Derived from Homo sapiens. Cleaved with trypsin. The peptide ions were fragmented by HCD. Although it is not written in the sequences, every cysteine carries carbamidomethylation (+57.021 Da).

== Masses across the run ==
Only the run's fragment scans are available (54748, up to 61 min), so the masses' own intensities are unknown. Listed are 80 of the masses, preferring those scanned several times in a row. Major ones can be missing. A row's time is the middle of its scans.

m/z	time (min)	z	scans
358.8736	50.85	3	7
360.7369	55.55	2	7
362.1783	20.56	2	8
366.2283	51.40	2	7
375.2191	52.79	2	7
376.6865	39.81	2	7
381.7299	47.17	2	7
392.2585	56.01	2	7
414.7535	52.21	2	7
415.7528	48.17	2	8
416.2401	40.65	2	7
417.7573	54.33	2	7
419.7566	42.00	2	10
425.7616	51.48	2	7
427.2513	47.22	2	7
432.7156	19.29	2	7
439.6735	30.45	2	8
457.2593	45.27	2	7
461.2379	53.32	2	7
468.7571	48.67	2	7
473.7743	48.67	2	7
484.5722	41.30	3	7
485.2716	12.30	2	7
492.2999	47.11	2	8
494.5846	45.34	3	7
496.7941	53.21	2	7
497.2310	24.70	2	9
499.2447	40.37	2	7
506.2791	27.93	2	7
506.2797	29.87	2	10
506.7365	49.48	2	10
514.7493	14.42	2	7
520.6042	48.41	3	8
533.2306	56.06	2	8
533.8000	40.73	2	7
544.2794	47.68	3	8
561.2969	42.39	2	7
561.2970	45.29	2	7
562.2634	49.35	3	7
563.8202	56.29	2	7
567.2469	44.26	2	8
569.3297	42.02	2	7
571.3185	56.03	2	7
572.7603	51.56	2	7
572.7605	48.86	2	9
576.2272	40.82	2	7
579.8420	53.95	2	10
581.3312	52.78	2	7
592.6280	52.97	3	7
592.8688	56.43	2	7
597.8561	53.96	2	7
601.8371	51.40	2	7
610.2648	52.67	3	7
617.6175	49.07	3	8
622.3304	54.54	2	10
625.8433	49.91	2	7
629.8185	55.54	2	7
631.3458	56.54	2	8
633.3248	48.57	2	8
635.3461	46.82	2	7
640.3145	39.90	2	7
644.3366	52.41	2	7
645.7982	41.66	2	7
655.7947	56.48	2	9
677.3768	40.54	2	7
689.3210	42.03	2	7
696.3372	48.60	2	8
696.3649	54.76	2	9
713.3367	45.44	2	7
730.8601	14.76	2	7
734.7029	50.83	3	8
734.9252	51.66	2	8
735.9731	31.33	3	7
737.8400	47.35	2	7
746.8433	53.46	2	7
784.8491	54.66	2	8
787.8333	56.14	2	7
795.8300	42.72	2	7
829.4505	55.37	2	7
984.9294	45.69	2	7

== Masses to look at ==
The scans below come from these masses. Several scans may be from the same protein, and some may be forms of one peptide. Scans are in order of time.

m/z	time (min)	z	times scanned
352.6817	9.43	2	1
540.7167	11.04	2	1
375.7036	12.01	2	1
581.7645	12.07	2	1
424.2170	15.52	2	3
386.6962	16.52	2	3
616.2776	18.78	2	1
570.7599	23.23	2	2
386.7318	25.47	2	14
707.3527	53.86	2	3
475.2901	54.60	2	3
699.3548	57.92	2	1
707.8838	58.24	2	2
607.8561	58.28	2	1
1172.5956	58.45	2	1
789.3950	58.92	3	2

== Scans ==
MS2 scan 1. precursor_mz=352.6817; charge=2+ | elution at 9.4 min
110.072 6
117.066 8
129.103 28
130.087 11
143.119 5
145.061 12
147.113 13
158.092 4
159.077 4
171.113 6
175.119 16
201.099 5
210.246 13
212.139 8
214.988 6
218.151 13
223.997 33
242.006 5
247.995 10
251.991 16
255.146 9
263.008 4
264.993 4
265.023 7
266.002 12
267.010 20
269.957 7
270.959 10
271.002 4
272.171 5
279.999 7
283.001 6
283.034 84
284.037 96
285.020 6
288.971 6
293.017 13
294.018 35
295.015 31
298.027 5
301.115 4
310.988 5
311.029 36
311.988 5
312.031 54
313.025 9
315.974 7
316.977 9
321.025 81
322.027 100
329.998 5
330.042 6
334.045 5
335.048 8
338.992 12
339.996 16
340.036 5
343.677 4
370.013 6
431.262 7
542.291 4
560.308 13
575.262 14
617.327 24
What it could be:
1. SGENVAK (confidence 0.90)
From: Small ribosomal subunit protein mS39 (PTCD3, Q96EY7)
Fragment annotation:
| m/z | ion |
|---|---|
| 117.066 | a2 |
| 129.103 | y1-H2O |
| 130.087 | y1-NH3 |
| 145.061 | b2 |
| 147.113 | y1 |
| 218.151 | y2 |
| 343.677 | precursor-H2O^2 |
| 431.262 | y4 |
| 542.291 | y5-H2O |
| 560.308 | y5 |
| 617.327 | y6 |

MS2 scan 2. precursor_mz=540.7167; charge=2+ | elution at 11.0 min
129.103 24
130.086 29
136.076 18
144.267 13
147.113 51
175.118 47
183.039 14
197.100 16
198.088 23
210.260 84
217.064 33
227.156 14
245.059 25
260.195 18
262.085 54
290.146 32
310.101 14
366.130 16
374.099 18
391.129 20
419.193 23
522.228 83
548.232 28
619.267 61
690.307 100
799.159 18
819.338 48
What it could be:
1. M[Oxidation]NEAAEEDR (confidence 0.99)
From: Protein IWS1 homolog (IWS1, Q96ST2)
Fragment annotation:
| m/z | ion |
|---|---|
| 175.118 | y1 |
| 198.088 | b2-CH4SO |
| 245.059 | b2-NH3 |
| 262.085 | b2 |
| 290.146 | y2 |
| 374.099 | b3-NH3 |
| 391.129 | b3 |
| 419.193 | y3 |
| 548.232 | y4 |
| 619.267 | y5 |
| 690.307 | y6 |
| 819.338 | y7 |

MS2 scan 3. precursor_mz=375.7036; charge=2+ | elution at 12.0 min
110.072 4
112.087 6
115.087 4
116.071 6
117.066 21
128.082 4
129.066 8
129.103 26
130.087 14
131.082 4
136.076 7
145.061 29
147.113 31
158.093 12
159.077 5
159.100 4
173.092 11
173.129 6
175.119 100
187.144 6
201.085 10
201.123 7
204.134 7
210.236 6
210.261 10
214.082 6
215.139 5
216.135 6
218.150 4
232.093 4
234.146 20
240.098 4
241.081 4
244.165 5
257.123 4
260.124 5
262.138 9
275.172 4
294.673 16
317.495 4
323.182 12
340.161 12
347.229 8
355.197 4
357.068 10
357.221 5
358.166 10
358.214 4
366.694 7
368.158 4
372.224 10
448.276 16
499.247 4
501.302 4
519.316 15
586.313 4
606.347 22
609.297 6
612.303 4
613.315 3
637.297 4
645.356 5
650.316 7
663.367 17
What it could be:
1. SGSATLSK (confidence 0.99)
From: Small ribosomal subunit protein mS39 (PTCD3, Q96EY7)
Fragment annotation:
| m/z | ion |
|---|---|
| 117.066 | a2 |
| 129.103 | y1-H2O |
| 130.087 | y1-NH3 |
| 145.061 | b2 |
| 147.113 | y1 |
| 214.082 | b3-H2O |
| 216.135 | y2-H2O |
| 232.093 | b3 |
| 234.146 | y2 |
| 260.124 | internal-SAT |
| 294.673 | y6-H2O^2 |
| 323.182 | y7-H2O^2 |
| 347.229 | y3 |
| 366.694 | precursor-H2O^2 |
| 448.276 | y4 |
| 499.247 | b6-H2O |
| 501.302 | y5-H2O |
| 519.316 | y5 |
| 606.347 | y6 |
| 645.356 | y7-H2O |
| 663.367 | y7 |

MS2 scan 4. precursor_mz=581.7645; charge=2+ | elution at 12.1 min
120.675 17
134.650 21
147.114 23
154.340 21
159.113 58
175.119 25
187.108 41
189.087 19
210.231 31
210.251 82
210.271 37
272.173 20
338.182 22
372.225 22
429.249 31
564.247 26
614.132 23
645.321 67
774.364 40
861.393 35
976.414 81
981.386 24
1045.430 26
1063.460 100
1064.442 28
What it could be:
1. VSDSESEGPQK (confidence 0.99)
From: Protein IWS1 homolog (IWS1, Q96ST2)
Fragment annotation:
| m/z | ion |
|---|---|
| 147.114 | y1 |
| 159.113 | a2 |
| 187.108 | b2 |
| 372.225 | y3 |
| 429.249 | y4 |
| 645.321 | y6 |
| 774.364 | y7 |
| 861.393 | y8 |
| 976.414 | y9 |
| 1045.430 | y10-H2O |
| 1063.460 | y10 |

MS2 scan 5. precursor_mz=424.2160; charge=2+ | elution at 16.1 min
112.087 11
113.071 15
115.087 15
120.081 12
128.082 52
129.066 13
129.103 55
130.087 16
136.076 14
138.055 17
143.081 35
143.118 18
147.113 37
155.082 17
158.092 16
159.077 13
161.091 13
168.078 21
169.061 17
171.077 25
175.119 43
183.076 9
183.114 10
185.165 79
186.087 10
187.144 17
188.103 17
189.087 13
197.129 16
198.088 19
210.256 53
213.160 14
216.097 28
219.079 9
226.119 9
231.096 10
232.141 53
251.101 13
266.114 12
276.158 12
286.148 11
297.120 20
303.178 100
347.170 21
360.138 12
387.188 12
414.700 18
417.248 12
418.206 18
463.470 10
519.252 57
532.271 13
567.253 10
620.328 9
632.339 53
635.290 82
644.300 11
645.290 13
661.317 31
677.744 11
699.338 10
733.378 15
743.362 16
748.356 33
What it could be:
1. NTLTDQR (confidence 0.99)
From: 52 kDa repressor of the inhibitor of the protein kinase (THAP12, O43422)
Fragment annotation:
| m/z | ion |
|---|---|
| 112.087 | imm R-NH3 |
| 158.092 | y1-NH3 |
| 175.119 | y1 |
| 188.103 | a2 |
| 198.088 | b2-H2O |
| 216.097 | b2 |
| 286.148 | y2-NH3 |
| 303.178 | y2 |
| 418.206 | y3 |
| 519.252 | y4 |
| 632.339 | y5 |
| 733.378 | y6 |

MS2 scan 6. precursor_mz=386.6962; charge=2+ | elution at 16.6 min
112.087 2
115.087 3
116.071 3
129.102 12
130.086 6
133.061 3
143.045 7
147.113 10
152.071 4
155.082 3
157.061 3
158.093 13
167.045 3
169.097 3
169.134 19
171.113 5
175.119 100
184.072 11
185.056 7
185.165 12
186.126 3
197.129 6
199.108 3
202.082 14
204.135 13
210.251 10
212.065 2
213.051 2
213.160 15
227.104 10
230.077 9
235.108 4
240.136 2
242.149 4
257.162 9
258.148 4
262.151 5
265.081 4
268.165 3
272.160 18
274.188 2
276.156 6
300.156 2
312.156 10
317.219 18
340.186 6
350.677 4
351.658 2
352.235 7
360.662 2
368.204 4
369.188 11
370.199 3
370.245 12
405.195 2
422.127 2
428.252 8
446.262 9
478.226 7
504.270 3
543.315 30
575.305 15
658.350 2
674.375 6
What it could be:
1. NDPEGIK (confidence 0.95)
From: E3 ubiquitin-protein ligase TTC3 (TTC3, P53804)
Fragment annotation:
| m/z | ion |
|---|---|
| 129.102 | y1-H2O |
| 130.086 | y1-NH3 |
| 147.113 | y1 |
| 202.082 | a2 |
| 212.065 | b2-H2O |
| 213.051 | b2-NH3 |
| 230.077 | b2 |
| 272.160 | y5^2 |
| 300.156 | internal-EGI |
| 317.219 | y3 |
| 428.252 | y4-H2O |
| 446.262 | y4 |
| 543.315 | y5 |

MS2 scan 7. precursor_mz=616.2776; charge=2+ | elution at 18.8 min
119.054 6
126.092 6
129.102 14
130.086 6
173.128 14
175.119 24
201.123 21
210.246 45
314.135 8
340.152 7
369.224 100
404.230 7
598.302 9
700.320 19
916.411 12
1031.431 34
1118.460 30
What it could be:
1. ISDSESEDPPR (confidence 0.99)
From: Protein IWS1 homolog (IWS1, Q96ST2)
Fragment annotation:
| m/z | ion |
|---|---|
| 173.128 | a2 |
| 175.119 | y1 |
| 201.123 | b2 |
| 369.224 | y3 |
| 700.320 | y6 |
| 916.411 | y8 |
| 1031.431 | y9 |
| 1118.460 | y10 |

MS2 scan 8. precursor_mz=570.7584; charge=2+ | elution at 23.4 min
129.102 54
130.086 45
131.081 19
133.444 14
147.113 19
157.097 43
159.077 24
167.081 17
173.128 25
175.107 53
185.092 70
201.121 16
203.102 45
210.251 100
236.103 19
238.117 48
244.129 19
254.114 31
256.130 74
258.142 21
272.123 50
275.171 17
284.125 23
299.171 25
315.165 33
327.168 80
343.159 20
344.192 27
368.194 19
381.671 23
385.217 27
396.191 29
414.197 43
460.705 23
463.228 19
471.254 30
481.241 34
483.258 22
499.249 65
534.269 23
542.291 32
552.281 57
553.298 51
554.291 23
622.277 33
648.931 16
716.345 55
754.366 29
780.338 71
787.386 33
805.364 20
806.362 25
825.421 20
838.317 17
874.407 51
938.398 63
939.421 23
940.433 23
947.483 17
What it could be:
1. TTSAGTGGM[Oxidation]WR (confidence 0.30)
2. TTSAGTGGMW[Oxidation]R (confidence 0.10)
From: Protein transport protein Sec61 subunit beta (SEC61B, P60468), if the peptide is right
Fragment annotation (best match):
| m/z | ion |
|---|---|
| 175.107 | a2 |
| 185.092 | b2-H2O |
| 203.102 | b2 |
| 272.123 | b3-H2O |
| 343.159 | b4-H2O |
| 381.671 | y7-H2O^2 |
| 460.705 | y9-H2O^2 |
| 622.277 | y5 |
| 716.345 | y7-CH4SO |
| 780.338 | y7 |
| 787.386 | y8-CH4SO |
| 938.398 | y9 |

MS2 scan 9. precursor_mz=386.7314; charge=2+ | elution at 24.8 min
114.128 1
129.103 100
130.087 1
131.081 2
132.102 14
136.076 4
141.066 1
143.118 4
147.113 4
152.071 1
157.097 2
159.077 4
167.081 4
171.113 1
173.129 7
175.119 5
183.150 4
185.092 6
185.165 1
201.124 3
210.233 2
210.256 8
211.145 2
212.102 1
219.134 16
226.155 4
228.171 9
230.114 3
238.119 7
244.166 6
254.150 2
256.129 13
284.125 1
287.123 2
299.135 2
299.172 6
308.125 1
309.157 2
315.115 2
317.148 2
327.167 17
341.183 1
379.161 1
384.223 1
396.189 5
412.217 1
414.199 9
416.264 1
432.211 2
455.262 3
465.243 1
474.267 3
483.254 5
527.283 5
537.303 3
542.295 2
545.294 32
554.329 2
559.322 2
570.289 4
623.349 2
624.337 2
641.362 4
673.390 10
What it could be: no confident match

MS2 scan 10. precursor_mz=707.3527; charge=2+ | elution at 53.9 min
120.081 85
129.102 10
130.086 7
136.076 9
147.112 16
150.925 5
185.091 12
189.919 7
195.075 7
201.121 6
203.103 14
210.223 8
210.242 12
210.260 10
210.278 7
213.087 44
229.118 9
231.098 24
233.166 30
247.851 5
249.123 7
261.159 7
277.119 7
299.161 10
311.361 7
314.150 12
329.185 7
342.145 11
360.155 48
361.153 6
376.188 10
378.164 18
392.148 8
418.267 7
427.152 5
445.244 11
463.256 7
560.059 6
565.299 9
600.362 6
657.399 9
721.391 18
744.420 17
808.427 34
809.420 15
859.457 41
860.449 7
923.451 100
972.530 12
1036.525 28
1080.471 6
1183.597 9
What it could be:
1. ETFIDSGVM[Oxidation]SAIK (confidence 0.99)
From: Protein IWS1 homolog (IWS1, Q96ST2)
Fragment annotation:
| m/z | ion |
|---|---|
| 120.081 | imm F |
| 129.102 | y1-H2O |
| 130.086 | y1-NH3 |
| 147.112 | y1 |
| 201.121 | internal-ID-CO |
| 203.103 | a2 |
| 213.087 | b2-H2O |
| 229.118 | internal-ID |
| 231.098 | b2 |
| 233.166 | internal-FI-CO |
| 249.123 | internal-TF |
| 261.159 | internal-FI |
| 360.155 | b3-H2O |
| 376.188 | internal-FID |
| 378.164 | b3 |
| 418.267 | y4 |
| 565.299 | y5 |
| 721.391 | y7 |
| 744.420 | y8-CH4SO |
| 808.427 | y8 |
| 923.451 | y9 |
| 972.530 | y10-CH4SO |
| 1036.525 | y10 |
| 1183.597 | y11 |

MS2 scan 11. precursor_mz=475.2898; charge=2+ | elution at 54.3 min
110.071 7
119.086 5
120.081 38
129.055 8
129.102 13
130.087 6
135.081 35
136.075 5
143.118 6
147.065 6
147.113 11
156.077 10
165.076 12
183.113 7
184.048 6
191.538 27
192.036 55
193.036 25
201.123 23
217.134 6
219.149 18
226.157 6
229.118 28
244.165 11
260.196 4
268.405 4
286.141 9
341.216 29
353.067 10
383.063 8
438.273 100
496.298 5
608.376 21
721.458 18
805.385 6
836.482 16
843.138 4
What it could be:
1. IDIGLPPPK (confidence 0.99)
From: Large ribosomal subunit protein mL38 (MRPL38, Q96DV4)
Fragment annotation:
| m/z | ion |
|---|---|
| 129.102 | y1-H2O |
| 130.087 | y1-NH3 |
| 147.113 | y1 |
| 201.123 | a2 |
| 229.118 | b2 |
| 244.165 | y2 |
| 286.141 | internal-DIG |
| 341.216 | y3 |
| 438.273 | y4 |
| 608.376 | y6 |
| 721.458 | y7 |
| 836.482 | y8 |

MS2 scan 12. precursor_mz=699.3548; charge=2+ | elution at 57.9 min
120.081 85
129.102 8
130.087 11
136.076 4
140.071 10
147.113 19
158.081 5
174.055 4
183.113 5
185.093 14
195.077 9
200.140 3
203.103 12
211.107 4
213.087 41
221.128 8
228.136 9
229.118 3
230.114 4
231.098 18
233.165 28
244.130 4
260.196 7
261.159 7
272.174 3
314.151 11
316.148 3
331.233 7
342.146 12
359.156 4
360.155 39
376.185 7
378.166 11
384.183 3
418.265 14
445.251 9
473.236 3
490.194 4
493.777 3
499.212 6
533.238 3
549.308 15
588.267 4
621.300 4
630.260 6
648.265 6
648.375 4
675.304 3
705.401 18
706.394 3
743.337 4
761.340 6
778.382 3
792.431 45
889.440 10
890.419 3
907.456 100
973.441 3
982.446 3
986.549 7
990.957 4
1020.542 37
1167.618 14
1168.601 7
Against scan 10, this peptide measures about 16.00 Da lighter. Shared peaks include scan 10's b2, b3, y1 and y4. Shifted by that mass: that scan's y5 to 549.308, y7 to 705.401, y8 to 792.431, y9 to 907.456, y10 to 1020.542.
What it could be:
1. ETFIDSGVMSAIK (confidence 0.99)
From: Protein IWS1 homolog (IWS1, Q96ST2)
Fragment annotation:
| m/z | ion |
|---|---|
| 120.081 | imm F |
| 129.102 | y1-H2O |
| 130.087 | y1-NH3 |
| 147.113 | y1 |
| 203.103 | a2 |
| 213.087 | b2-H2O |
| 229.118 | internal-ID |
| 231.098 | b2 |
| 233.165 | internal-FI-CO |
| 244.130 | internal-SGV |
| 260.196 | y2 |
| 261.159 | internal-FI |
| 316.148 | internal-IDS |
| 331.233 | y3 |
| 359.156 | internal-DSGV |
| 360.155 | b3-H2O |
| 376.185 | internal-FID |
| 378.166 | b3 |
| 418.265 | y4 |
| 473.236 | b4-H2O |
| 549.308 | y5 |
| 588.267 | b5-H2O |
| 648.375 | y6 |
| 675.304 | b6-H2O |
| 705.401 | y7 |
| 792.431 | y8 |
| 889.440 | y9-H2O |
| 890.419 | y9-NH3 |
| 907.456 | y9 |
| 1020.542 | y10 |
| 1167.618 | y11 |

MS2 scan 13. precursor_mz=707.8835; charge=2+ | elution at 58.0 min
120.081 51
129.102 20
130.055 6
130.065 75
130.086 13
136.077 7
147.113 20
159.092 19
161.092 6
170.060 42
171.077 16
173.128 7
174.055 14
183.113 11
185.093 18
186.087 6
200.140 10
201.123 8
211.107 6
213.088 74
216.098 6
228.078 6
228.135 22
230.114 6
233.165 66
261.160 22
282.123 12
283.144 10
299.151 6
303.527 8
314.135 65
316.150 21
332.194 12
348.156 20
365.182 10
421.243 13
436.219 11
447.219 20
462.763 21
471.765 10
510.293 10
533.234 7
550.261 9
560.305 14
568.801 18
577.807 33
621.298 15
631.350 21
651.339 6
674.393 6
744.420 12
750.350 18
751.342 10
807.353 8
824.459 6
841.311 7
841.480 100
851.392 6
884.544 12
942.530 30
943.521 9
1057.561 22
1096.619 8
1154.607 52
What it could be:
1. LFPDTPLALDANK (confidence 0.99)
From: Interleukin enhancer-binding factor 3 (ILF3, Q12906)
Fragment annotation:
| m/z | ion |
|---|---|
| 120.081 | imm F |
| 129.102 | y1-H2O |
| 130.086 | y1-NH3 |
| 147.113 | y1 |
| 185.093 | internal-PD-CO |
| 186.087 | internal-AN |
| 213.088 | internal-PD |
| 233.165 | a2 |
| 261.160 | b2 |
| 314.135 | internal-PDT |
| 332.194 | y3 |
| 421.243 | y8^2 |
| 447.219 | y4 |
| 462.763 | y9-H2O^2 |
| 471.765 | y9^2 |
| 510.293 | internal-PLALD |
| 560.305 | y5 |
| 568.801 | y11-H2O^2 |
| 577.807 | y11^2 |
| 631.350 | y6 |
| 651.339 | y12^2 |
| 744.420 | y7 |
| 824.459 | y8-NH3 |
| 841.480 | y8 |
| 942.530 | y9 |
| 1057.561 | y10 |
| 1154.607 | b11 |

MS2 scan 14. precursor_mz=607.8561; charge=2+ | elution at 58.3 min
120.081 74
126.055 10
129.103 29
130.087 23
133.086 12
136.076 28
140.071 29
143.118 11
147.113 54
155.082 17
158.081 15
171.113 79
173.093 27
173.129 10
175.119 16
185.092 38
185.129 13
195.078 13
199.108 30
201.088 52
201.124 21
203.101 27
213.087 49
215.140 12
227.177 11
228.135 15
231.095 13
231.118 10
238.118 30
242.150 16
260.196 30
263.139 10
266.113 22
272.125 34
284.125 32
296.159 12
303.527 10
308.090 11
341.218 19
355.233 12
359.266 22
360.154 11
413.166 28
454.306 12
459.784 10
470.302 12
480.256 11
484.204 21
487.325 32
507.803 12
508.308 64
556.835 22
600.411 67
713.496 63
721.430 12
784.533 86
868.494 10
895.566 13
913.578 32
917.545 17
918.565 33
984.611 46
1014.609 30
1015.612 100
What it could be:
1. ETAEALLQVLK (confidence 0.99)
From: Methylenetetrahydrofolate reductase (NADPH) (MTHFR, P42898)
Fragment annotation:
| m/z | ion |
|---|---|
| 129.103 | y1-H2O |
| 130.087 | y1-NH3 |
| 147.113 | y1 |
| 203.101 | a2 |
| 213.087 | b2-H2O |
| 231.095 | b2 |
| 260.196 | y2 |
| 272.125 | internal-AEA |
| 284.125 | b3-H2O |
| 341.218 | internal-LQV |
| 355.233 | internal-LLQ |
| 359.266 | y3 |
| 413.166 | b4-H2O |
| 454.306 | internal-LLQV |
| 470.302 | y4-NH3 |
| 484.204 | b5-H2O |
| 487.325 | y4 |
| 600.411 | y5 |
| 713.496 | y6 |
| 784.533 | y7 |
| 895.566 | y8-H2O |
| 913.578 | y8 |
| 984.611 | y9 |

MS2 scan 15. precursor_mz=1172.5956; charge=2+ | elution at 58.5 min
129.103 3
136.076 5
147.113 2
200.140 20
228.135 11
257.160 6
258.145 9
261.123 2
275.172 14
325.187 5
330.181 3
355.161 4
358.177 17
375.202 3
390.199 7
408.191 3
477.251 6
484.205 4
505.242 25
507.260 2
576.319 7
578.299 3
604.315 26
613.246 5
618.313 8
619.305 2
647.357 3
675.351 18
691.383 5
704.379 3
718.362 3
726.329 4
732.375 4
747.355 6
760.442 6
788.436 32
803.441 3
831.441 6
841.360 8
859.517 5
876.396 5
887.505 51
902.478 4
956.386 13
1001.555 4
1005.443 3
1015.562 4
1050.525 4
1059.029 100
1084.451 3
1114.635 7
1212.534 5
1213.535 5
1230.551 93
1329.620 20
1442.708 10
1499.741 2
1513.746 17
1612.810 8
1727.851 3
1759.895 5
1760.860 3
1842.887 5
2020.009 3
What it could be:
1. NIPPYFVALVPQEEELDDQK (confidence 0.99)
From: X-ray repair cross-complementing protein 6 (XRCC6, P12956)
Fragment annotation:
| m/z | ion |
|---|---|
| 129.103 | y1-H2O |
| 136.076 | imm Y |
| 147.113 | y1 |
| 200.140 | a2 |
| 228.135 | b2 |
| 257.160 | y2-H2O |
| 258.145 | y2-NH3 |
| 261.123 | internal-PY |
| 275.172 | y2 |
| 325.187 | b3 |
| 355.161 | internal-PQE |
| 358.177 | internal-PPY |
| 390.199 | y3 |
| 408.191 | internal-PYF |
| 484.205 | internal-PQEE |
| 507.260 | internal-PYFV |
| 578.299 | internal-PYFVA |
| 604.315 | internal-PPYFV |
| 613.246 | internal-PQEEE |
| 618.313 | y5 |
| 675.351 | internal-PPYFVA |
| 691.383 | internal-PYFVAL |
| 704.379 | a6 |
| 726.329 | internal-PQEEEL |
| 732.375 | b6 |
| 747.355 | y6 |
| 831.441 | b7 |
| 876.396 | y7 |
| 902.478 | b8 |
| 1005.443 | y8 |
| 1015.562 | b9 |
| 1050.525 | y18-NH3^2 |
| 1059.029 | y18^2 |
| 1114.635 | b10 |
| 1212.534 | y10-H2O |
| 1213.535 | y10-NH3 |
| 1230.551 | y10 |
| 1329.620 | y11 |
| 1442.708 | y12 |
| 1513.746 | y13 |
| 1612.810 | y14 |
| 1759.895 | y15 |
| 2020.009 | y17 |

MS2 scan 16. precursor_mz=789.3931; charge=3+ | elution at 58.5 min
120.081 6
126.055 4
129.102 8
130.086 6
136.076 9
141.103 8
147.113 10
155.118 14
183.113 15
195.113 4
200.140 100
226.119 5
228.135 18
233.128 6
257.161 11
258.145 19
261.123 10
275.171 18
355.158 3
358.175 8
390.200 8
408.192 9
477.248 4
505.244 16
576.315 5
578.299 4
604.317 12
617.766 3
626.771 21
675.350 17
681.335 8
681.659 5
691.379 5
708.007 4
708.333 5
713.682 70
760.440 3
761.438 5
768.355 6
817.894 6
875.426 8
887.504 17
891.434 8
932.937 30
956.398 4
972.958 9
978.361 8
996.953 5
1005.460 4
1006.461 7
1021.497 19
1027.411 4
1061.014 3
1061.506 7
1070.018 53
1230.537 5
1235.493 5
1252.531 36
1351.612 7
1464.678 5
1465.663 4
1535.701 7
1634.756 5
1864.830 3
Against scan 15, this peptide measures about 21.98 Da heavier. The peaks in common include that scan's b2, y1, y2 and y3. Shifted by that mass: scan 15's y8 to 1027.411, y10 to 1252.531, y11 to 1351.612, y12 to 1464.678, y13 to 1535.701.
What it could be:
1. NIPPYFVALVPQEEELDDQK with a sodium ion in place of a proton (+21.982 Da) (unlocalised) (confidence 0.90)
From: X-ray repair cross-complementing protein 6 (XRCC6, P12956)
Fragment annotation:
| m/z | ion |
|---|---|
| 120.081 | imm F |
| 129.102 | y1-H2O |
| 130.086 | y1-NH3 |
| 136.076 | imm Y |
| 147.113 | y1 |
| 195.113 | internal-PP |
| 200.140 | a2 |
| 226.119 | internal-PQ |
| 228.135 | b2 |
| 233.128 | internal-PY-CO |
| 257.161 | y2-H2O |
| 258.145 | y2-NH3 |
| 261.123 | internal-PY |
| 275.171 | y2 |
| 358.175 | internal-PPY |
| 390.200 | y3 |
| 408.192 | internal-PYF |
| 505.244 | internal-PPYF |
| 578.299 | internal-PYFVA |
| 604.317 | internal-PPYFV |
| 617.766 | y10-H2O^2 |
| 626.771 | y10^2 |
| 675.350 | internal-PPYFVA |
| 691.379 | internal-PYFVAL |
| 713.682 | y18^3 |
| 768.355 | y13^2 |
| 817.894 | y14^2 |
| 891.434 | y15^2 |
| 972.958 | y16^2 |
| 1021.497 | y17^2 |
| 1027.411 | y8 |
| 1061.014 | y18-H2O^2 |
| 1061.506 | y18-NH3^2 |
| 1070.018 | y18^2 |
| 1235.493 | y10-NH3 |
| 1252.531 | y10 |
| 1351.612 | y11 |
| 1464.678 | y12 |
| 1535.701 | y13 |
| 1634.756 | y14 |

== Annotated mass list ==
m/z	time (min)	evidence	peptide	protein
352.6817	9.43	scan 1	SGENVAK	PTCD3
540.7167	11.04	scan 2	M[Oxidation]NEAAEEDR	IWS1
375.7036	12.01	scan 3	SGSATLSK	PTCD3
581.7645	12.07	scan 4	VSDSESEGPQK	IWS1
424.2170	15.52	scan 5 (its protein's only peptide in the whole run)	NTLTDQR	THAP12 (rests on one peptide)
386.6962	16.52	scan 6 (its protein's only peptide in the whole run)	NDPEGIK	TTC3 (rests on one peptide)
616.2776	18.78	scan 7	ISDSESEDPPR	IWS1
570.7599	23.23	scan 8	TTSAGTGGM[Oxidation]WR (only a guess)	SEC61B, if the peptide is right
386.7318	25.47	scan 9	unassigned	-
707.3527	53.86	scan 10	ETFIDSGVM[Oxidation]SAIK	IWS1
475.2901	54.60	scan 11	IDIGLPPPK	MRPL38
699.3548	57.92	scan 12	ETFIDSGVMSAIK	IWS1
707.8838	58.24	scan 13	LFPDTPLALDANK	ILF3
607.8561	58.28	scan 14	ETAEALLQVLK	MTHFR
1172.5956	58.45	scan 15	NIPPYFVALVPQEEELDDQK	XRCC6
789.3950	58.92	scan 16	NIPPYFVALVPQEEELDDQK with a sodium ion in place of a proton (+21.982 Da); the site is not settled	XRCC6

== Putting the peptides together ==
- Scans 1 and 3: 2 peptides of Small ribosomal subunit protein mS39 (PTCD3, Q96EY7). These scans cover residues 38-45 and 112-118 of its 689 residues.
- Scans 2, 4, 7, 10 and 12: 4 peptides of Protein IWS1 homolog (IWS1, Q96ST2). These scans cover residues 247-257, 299-309, 567-575 and 605-617 of its 819 residues.